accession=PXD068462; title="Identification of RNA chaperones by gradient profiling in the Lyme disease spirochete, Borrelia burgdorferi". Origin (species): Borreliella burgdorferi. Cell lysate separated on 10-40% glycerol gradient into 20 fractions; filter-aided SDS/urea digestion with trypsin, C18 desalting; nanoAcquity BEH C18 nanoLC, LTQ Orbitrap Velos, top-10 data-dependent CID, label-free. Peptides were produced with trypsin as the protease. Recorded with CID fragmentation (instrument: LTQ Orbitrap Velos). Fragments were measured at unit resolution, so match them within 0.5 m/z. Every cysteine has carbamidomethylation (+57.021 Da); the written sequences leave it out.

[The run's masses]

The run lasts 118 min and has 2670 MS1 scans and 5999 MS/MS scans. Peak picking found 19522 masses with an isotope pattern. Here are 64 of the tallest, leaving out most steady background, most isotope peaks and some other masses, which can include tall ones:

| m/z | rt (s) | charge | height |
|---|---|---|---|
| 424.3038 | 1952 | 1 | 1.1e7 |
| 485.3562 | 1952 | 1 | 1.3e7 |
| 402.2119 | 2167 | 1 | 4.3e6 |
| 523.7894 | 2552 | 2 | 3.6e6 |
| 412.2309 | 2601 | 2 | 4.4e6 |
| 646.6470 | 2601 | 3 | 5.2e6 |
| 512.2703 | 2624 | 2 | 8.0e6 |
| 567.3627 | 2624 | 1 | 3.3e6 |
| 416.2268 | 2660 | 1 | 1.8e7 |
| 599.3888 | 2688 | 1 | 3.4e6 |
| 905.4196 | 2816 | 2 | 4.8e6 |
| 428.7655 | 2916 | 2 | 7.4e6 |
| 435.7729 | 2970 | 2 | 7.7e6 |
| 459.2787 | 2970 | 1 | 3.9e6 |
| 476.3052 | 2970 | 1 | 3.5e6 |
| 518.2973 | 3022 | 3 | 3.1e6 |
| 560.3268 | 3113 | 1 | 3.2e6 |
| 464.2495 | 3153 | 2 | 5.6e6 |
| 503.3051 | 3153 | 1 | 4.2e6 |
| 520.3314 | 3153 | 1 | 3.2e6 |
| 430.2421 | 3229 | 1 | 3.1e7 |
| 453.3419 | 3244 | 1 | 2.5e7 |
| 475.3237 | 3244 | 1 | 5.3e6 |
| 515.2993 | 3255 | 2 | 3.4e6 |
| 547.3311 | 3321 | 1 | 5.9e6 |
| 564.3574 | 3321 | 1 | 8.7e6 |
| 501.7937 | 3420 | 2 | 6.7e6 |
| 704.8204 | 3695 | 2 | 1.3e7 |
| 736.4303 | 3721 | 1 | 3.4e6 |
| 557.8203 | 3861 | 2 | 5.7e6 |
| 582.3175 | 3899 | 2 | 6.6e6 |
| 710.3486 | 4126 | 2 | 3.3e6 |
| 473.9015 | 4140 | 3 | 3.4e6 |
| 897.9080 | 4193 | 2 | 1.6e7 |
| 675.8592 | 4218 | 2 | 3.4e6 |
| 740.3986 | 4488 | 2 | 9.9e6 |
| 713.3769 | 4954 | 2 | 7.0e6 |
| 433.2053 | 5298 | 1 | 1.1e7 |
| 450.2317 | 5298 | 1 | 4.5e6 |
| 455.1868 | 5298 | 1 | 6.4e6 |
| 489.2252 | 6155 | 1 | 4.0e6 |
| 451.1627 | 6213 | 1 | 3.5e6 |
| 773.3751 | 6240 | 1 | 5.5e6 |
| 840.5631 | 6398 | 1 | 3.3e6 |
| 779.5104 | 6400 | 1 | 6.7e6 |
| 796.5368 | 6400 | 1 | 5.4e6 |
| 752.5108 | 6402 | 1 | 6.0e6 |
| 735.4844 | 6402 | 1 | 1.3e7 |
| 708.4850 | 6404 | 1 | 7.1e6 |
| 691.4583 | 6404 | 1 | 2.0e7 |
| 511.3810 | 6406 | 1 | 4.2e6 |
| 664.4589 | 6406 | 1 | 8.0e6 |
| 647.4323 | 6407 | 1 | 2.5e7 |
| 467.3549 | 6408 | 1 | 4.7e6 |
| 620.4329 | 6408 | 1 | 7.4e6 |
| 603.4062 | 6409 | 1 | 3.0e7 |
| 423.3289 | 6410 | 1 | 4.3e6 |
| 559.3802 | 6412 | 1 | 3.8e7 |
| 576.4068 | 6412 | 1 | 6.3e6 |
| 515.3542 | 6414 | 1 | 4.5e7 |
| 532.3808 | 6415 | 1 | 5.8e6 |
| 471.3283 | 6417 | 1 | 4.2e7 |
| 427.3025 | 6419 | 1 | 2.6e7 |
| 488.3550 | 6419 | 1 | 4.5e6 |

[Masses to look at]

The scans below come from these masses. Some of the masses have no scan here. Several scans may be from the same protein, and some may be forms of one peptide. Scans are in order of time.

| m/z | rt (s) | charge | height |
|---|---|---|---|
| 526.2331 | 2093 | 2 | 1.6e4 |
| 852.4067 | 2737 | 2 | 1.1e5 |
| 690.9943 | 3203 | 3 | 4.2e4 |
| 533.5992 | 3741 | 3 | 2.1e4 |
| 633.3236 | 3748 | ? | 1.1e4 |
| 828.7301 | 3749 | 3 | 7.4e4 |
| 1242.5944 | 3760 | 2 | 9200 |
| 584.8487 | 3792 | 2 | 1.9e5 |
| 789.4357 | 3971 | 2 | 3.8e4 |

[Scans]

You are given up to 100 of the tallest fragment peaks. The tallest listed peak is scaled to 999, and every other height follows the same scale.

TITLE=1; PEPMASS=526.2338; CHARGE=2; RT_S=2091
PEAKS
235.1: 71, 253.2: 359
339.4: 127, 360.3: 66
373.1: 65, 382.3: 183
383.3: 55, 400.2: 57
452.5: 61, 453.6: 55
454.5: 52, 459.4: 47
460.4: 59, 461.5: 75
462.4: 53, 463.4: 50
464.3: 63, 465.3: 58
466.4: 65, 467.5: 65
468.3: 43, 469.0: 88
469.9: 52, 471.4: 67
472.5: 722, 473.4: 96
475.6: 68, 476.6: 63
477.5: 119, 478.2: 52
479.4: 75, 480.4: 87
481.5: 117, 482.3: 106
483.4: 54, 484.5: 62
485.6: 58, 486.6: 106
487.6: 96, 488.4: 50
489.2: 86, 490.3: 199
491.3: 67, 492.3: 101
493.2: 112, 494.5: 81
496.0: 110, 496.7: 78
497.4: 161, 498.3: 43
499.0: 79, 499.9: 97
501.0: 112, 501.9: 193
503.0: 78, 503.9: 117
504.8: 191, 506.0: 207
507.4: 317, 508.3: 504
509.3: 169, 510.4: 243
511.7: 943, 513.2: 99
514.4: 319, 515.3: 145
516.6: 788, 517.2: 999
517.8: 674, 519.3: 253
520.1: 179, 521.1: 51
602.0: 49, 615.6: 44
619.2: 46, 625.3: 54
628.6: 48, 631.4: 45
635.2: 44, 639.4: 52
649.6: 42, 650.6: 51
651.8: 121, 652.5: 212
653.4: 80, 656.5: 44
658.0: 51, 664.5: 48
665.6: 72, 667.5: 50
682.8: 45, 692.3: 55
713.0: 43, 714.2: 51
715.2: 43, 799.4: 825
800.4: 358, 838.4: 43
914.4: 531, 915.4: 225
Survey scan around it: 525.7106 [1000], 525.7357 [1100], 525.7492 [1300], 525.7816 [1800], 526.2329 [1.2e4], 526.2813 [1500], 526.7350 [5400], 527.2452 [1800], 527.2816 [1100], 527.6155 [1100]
Marked peaks: 235.1 [b2-H2O], 253.2 [b2], 360.3 [y3], 382.3 [b3-H2O or b6 2+], 517.2 [precursor-H2O 2+], 652.5 [y5], 653.4 [y5 isotope], 692.3 [b5], 799.4 [y6], 800.4 [y6 isotope], 914.4 [y7], 915.4 [y7 isotope]
Candidate sequences:
1. HDFEYANR: 0.95

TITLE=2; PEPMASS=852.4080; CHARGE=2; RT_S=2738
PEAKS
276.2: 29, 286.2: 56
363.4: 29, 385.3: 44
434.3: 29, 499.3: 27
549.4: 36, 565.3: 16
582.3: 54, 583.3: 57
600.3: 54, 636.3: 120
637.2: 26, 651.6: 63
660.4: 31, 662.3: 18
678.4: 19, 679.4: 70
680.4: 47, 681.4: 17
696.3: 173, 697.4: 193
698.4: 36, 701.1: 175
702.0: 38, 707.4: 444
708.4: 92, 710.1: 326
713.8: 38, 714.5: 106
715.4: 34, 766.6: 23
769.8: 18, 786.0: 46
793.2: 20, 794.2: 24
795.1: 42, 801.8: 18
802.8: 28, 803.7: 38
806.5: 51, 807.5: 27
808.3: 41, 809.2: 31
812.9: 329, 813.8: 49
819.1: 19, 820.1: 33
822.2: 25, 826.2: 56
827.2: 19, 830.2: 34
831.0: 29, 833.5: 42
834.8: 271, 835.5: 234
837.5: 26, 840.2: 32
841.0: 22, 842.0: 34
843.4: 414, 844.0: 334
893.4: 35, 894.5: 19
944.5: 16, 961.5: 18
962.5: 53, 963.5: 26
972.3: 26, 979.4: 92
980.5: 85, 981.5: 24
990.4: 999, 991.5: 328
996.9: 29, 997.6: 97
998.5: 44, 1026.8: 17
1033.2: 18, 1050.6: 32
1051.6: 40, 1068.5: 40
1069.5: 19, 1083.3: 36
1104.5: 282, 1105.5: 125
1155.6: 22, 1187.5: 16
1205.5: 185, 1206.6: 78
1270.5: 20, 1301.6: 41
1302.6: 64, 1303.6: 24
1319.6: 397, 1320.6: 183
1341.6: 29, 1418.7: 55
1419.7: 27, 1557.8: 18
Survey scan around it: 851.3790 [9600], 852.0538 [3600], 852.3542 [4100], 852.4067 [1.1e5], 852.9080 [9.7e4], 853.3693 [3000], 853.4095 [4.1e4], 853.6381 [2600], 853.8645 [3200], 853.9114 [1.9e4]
Marked peaks: 276.2 [y2], 286.2 [b3], 434.3 [y4], 499.3 [b5], 549.4 [y5], 582.3 [b6-H2O], 583.3 [b6-NH3], 600.3 [b6], 636.3 [y6], 637.2 [y6 isotope], 660.4 [y13 2+], 696.3 [b7-H2O], 697.4 [b7-NH3], 698.4 [b7-NH3 isotope], 707.4 [y7], 708.4 [y7 isotope], 710.1 [y14 2+], 714.5 [b7], 715.4 [b7 isotope], 806.5 [y8], 807.5 [y8 isotope], 843.4 [precursor-H2O 2+], 893.4 [y9], 894.5 [y9 isotope], 979.4 [b10-H2O], 990.4 [y10], 991.5 [y10 isotope], 997.6 [b10], 998.5 [b10 isotope], 1050.6 [b11-H2O], 1051.6 [b11-NH3], 1068.5 [b11], 1069.5 [b11 isotope], 1104.5 [y11], 1105.5 [y11 isotope], 1155.6 [b12], 1187.5 [y12-H2O], 1205.5 [y12], 1206.6 [y12 isotope], 1301.6 [y13-H2O], 1302.6 [y13-NH3], 1303.6 [y13-NH3 isotope], 1319.6 [y13], 1320.6 [y13 isotope], 1341.6 [b14], 1418.7 [y14], 1419.7 [y14 isotope], 1557.8 [b16]
Candidate sequences:
1. DGIVNTNPSVASDASEK: 0.99

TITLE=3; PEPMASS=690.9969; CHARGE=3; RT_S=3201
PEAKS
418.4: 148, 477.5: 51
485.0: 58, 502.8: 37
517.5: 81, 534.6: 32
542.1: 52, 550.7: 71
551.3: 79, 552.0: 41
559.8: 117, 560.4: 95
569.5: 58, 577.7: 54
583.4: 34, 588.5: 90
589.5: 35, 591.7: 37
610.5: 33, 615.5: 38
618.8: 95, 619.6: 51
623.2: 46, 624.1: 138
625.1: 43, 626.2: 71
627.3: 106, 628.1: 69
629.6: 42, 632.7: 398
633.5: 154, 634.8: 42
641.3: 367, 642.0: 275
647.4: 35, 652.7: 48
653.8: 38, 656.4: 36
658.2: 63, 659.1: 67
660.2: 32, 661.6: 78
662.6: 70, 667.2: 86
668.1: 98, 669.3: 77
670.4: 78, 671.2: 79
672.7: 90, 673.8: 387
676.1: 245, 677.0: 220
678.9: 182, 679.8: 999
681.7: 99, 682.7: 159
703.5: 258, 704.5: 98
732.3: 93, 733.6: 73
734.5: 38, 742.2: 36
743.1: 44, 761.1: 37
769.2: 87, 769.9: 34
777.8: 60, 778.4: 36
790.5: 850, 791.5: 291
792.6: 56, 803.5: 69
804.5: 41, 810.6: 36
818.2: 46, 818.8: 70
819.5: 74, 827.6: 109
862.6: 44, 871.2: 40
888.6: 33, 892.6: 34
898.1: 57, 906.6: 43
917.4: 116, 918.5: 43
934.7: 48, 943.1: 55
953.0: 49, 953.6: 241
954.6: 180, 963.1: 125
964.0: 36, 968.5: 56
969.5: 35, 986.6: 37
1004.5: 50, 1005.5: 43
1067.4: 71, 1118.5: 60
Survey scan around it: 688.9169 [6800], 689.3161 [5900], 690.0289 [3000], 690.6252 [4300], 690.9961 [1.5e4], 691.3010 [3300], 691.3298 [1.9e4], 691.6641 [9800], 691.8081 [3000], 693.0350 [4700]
Marked peaks: 418.4 [y4], 517.5 [y5], 559.8 [b11 2+], 588.5 [y6], 589.5 [y6 isotope], 641.3 [b12 2+], 703.5 [y7], 704.5 [y7 isotope], 732.3 [b7], 790.5 [y8], 791.5 [y8 isotope], 803.5 [b8], 804.5 [b8 isotope], 827.6 [b16 2+], 917.4 [b9], 918.5 [b9 isotope], 953.6 [y9], 954.6 [y9 isotope], 963.1 [b19 2+], 1004.5 [b10], 1118.5 [b11]
Candidate sequences:
1. VSSSHAYANSNYSDAVSALK: 0.99

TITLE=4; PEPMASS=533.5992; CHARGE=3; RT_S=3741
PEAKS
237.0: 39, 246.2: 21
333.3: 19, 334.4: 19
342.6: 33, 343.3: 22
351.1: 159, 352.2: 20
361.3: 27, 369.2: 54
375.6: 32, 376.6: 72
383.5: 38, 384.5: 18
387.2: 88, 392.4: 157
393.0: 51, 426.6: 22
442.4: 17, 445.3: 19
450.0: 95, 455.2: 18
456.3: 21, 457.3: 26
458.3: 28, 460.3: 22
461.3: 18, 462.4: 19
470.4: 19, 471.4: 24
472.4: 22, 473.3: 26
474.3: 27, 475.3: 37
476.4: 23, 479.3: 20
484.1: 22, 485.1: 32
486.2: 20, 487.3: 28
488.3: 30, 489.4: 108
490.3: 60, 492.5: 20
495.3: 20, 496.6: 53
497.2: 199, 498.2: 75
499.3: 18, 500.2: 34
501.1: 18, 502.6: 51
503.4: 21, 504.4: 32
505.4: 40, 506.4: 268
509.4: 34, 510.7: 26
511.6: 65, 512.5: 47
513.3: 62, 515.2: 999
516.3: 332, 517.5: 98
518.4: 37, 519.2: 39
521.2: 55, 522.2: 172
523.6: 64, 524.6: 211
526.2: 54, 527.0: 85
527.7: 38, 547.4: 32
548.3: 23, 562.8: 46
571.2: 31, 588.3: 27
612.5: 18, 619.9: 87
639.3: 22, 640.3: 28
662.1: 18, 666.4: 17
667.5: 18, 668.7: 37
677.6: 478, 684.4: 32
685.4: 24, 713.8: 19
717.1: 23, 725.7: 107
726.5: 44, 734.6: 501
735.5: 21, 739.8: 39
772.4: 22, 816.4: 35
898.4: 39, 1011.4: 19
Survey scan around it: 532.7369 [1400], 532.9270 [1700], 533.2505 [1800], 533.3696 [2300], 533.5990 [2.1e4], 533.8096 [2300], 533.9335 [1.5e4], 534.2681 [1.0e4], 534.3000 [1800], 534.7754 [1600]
Marked peaks: 246.2 [b2], 351.1 [b6 2+], 392.4 [y7 2+], 450.0 [y8 2+], 460.3 [y4], 497.2 [y9-H2O 2+], 506.4 [y9 2+], 527.0 [b9 2+], 547.4 [y5], 588.3 [b5], 619.9 [y11 2+], 677.6 [y12 2+], 684.4 [y6], 725.7 [y13-H2O 2+ or y13-NH3 2+], 734.6 [y13 2+], 816.4 [b7]
Candidate sequences:
1. MNDNIIDVHSALEK: 0.99

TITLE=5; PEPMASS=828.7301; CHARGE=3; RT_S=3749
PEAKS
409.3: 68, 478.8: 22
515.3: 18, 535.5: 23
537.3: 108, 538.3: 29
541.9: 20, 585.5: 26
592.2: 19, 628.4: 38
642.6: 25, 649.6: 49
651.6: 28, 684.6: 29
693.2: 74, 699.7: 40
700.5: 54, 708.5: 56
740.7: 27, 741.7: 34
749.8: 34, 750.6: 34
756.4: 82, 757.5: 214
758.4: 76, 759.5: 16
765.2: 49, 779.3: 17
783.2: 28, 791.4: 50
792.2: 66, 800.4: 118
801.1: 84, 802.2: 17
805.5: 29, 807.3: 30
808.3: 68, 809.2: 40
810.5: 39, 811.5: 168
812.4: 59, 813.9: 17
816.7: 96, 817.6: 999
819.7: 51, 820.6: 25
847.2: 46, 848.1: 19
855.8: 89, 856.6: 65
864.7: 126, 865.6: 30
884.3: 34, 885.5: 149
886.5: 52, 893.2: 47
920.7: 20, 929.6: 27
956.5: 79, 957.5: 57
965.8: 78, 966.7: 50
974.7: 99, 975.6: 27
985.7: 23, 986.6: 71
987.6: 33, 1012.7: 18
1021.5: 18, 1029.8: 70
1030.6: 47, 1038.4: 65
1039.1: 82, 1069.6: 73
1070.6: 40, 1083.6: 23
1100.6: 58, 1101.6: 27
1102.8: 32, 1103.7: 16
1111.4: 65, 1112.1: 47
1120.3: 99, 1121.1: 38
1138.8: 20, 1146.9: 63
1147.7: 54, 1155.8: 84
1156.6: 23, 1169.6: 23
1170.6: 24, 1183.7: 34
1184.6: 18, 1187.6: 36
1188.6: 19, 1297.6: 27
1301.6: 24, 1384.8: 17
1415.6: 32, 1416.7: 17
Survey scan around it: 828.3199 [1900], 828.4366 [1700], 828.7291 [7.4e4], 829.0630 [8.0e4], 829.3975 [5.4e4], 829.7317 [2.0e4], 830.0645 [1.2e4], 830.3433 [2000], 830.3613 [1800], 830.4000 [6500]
Marked peaks: 409.3 [y3], 515.3 [b5], 537.3 [y4], 538.3 [y4 isotope], 628.4 [b6], 700.5 [y5], 756.4 [b7], 757.5 [y6], 758.4 [y6 isotope], 800.4 [y14 2+ or b15 2+], 864.7 [b16 2+], 885.5 [y7 or b8], 956.5 [b9], 957.5 [b9 isotope], 974.7 [b18 2+], 985.7 [y17 2+], 986.6 [y8], 987.6 [y8 isotope], 1069.6 [b10], 1070.6 [b10 isotope], 1083.6 [y9-NH3], 1100.6 [y9], 1101.6 [y9 isotope], 1120.3 [b20 2+], 1155.8 [b21 2+], 1183.7 [b11], 1184.6 [b11 isotope], 1187.6 [y10], 1188.6 [y10 isotope], 1297.6 [b12], 1301.6 [y11], 1384.8 [b13], 1415.6 [y12], 1416.7 [y12 isotope]
Candidate sequences:
1. KAEDALQEALNNSNTQGYQYAR: 0.99

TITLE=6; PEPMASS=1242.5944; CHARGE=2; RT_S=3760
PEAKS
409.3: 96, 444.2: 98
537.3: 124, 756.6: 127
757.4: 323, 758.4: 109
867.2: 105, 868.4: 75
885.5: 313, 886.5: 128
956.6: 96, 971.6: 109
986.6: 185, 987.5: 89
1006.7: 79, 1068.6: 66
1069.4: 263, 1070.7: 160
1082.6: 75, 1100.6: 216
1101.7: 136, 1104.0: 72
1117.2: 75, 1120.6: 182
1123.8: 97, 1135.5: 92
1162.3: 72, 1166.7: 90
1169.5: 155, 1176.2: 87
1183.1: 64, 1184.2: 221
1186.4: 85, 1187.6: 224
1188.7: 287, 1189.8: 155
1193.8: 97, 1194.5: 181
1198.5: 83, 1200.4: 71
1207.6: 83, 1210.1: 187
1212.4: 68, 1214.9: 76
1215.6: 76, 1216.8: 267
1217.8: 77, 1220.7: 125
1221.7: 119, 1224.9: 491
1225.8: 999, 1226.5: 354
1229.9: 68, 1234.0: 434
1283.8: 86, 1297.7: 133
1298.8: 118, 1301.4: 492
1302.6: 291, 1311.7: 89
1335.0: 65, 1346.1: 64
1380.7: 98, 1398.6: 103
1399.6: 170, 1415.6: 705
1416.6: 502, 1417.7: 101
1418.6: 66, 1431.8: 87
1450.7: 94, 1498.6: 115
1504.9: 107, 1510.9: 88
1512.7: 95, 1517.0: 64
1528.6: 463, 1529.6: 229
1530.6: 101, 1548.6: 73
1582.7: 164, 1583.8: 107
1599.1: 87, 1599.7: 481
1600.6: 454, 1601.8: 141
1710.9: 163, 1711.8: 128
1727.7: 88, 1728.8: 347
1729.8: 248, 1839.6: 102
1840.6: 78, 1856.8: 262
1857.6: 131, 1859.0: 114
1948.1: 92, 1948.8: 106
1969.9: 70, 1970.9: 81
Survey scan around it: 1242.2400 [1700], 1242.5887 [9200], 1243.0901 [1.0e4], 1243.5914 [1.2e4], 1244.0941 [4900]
The same neutral mass as scan 5, in a different charge state and at about the same time. Shared peaks include scan 5's y3, y4, y6, y8, y9, y10, y11 and y12.
Marked peaks: 409.3 [y3], 444.2 [b4], 537.3 [y4], 757.4 [y6], 758.4 [y6 isotope], 867.2 [y7-H2O or b8-H2O], 885.5 [y7 or b8], 956.6 [b9], 986.6 [y8], 987.5 [y8 isotope], 1069.4 [b10], 1082.6 [y9-H2O], 1100.6 [y9], 1101.7 [y9 isotope], 1169.5 [y10-H2O or y21-H2O 2+], 1187.6 [y10], 1234.0 [precursor-H2O 2+], 1297.7 [b12], 1298.8 [b12 isotope], 1301.4 [y11], 1302.6 [y11 isotope], 1398.6 [y12-NH3], 1415.6 [y12], 1416.6 [y12 isotope], 1498.6 [b14], 1528.6 [y13], 1529.6 [y13 isotope], 1582.7 [b15-NH3 or y14-NH3], 1599.7 [y14], 1600.6 [y14 isotope], 1727.7 [b16], 1728.8 [y15], 1729.8 [y15 isotope], 1856.8 [y16], 1857.6 [y16 isotope], 1948.1 [b18], 1969.9 [y17], 1970.9 [y17 isotope]
Candidate sequences:
1. KAEDALQEALNNSNTQGYQYAR: 0.99

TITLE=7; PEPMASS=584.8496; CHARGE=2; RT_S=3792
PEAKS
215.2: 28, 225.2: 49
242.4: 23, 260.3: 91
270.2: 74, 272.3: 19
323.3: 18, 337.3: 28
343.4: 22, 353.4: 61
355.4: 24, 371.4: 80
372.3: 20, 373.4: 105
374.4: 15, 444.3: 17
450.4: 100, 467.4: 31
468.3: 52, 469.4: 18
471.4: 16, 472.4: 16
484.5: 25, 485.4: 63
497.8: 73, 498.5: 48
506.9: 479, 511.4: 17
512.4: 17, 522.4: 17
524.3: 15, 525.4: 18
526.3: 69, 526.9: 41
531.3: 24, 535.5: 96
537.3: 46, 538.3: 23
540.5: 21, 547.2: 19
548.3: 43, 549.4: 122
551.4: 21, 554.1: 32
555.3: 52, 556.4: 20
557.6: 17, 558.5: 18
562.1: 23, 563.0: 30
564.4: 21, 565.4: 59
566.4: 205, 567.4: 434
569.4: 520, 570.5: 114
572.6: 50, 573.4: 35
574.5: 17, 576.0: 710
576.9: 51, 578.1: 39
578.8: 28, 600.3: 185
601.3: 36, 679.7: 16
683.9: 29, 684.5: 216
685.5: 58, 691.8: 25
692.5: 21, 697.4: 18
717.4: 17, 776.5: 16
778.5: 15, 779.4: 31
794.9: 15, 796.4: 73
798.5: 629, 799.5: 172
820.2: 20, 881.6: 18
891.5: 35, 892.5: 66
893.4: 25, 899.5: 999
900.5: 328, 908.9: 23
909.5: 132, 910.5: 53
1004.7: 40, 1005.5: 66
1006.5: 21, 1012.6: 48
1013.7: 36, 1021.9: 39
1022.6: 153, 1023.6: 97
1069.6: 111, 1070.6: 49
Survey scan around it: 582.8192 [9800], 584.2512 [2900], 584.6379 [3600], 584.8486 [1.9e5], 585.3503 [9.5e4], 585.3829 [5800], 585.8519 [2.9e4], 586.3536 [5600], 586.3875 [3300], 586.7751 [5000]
Marked peaks: 260.3 [y2], 270.2 [b3], 355.4 [y3-H2O], 371.4 [b4], 372.3 [b4 isotope], 373.4 [y3], 374.4 [y3 isotope], 450.4 [y8 2+], 467.4 [b5-H2O], 468.3 [b5-NH3], 469.4 [b5-NH3 isotope], 485.4 [b5], 506.9 [y9 2+], 535.5 [y10 2+], 569.4 [y5], 570.5 [y5 isotope], 576.0 [precursor-H2O 2+], 600.3 [b6], 601.3 [b6 isotope], 684.5 [y6], 685.5 [y6 isotope], 697.4 [b7], 779.4 [b8-NH3], 796.4 [b8], 798.5 [y7], 799.5 [y7 isotope], 891.5 [b9-H2O], 892.5 [b9-NH3], 893.4 [b9-NH3 isotope], 899.5 [y8], 900.5 [y8 isotope], 909.5 [b9], 910.5 [b9 isotope], 1004.7 [b10-H2O], 1005.5 [b10-NH3], 1006.5 [b10-NH3 isotope], 1012.6 [y9], 1013.7 [y9 isotope], 1022.6 [b10], 1023.6 [b10 isotope], 1069.6 [y10], 1070.6 [y10 isotope]
Candidate sequences:
1. VGITNDPVLLK: 0.99

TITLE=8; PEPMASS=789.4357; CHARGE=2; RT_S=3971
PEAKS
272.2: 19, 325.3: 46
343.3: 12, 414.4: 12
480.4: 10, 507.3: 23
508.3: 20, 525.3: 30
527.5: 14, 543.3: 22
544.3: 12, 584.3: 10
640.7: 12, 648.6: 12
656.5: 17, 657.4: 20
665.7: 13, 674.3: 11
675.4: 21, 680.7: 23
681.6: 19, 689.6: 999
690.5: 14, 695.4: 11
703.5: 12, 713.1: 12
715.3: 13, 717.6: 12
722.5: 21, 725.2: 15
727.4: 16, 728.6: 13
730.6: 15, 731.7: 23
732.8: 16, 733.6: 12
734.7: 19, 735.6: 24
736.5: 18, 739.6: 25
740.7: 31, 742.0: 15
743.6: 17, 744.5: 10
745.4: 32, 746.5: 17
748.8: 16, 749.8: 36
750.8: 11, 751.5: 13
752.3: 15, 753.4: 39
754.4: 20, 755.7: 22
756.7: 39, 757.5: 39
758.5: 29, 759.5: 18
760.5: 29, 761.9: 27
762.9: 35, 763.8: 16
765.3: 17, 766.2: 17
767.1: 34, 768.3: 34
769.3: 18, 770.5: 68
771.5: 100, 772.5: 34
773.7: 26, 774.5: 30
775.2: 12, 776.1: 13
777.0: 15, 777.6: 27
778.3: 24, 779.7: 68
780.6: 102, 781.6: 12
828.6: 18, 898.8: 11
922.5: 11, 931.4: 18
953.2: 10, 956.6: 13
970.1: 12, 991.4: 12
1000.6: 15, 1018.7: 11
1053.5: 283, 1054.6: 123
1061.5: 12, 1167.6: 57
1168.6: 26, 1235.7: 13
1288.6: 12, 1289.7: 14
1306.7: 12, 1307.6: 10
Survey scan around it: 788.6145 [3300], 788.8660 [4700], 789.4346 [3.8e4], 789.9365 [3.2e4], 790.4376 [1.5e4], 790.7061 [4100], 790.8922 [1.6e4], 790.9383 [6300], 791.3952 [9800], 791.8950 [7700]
Marked peaks: 325.3 [y3-H2O], 507.3 [b5-H2O], 543.3 [y5], 689.6 [y13 2+], 722.5 [a7], 739.6 [y7-H2O], 757.5 [y7], 780.6 [precursor-H2O 2+], 1053.5 [y10], 1054.6 [y10 isotope], 1167.6 [y11], 1168.6 [y11 isotope]
Candidate sequences:
1. SLPLNPQATIEAAPR: 0.99

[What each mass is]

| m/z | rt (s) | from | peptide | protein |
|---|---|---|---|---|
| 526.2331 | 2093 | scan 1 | HDFEYANR | Immunogenic protein P37 (O50846) |
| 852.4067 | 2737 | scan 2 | DGIVNTNPSVASDASEK | Immunogenic protein P37 (O50846) |
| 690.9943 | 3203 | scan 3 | VSSSHAYANSNYSDAVSALK | Immunogenic protein P37 (O50846) |
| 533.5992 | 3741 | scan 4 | MNDNIIDVHSALEK | bosR |
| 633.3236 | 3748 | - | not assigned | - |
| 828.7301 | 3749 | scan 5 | KAEDALQEALNNSNTQGYQYAR | Immunogenic protein P37 (O50846) |
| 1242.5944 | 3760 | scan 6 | KAEDALQEALNNSNTQGYQYAR | Immunogenic protein P37 (O50846) |
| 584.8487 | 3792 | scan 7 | VGITNDPVLLK | bosR |
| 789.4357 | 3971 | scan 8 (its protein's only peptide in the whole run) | SLPLNPQATIEAAPR | glpA (rests on one peptide) |

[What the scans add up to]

- Scans 1, 2, 3, 5 and 6: 4 peptides of Immunogenic protein P37 (BB_K45, O50846). These scans cover residues 92-108, 193-212 and 216-245 of its 301 residues.
- Scans 4 and 7: 2 peptides of Borrelia oxidative stress regulator protein BosR (bosR, O51592). These scans cover residues 1-25 of its 176 residues.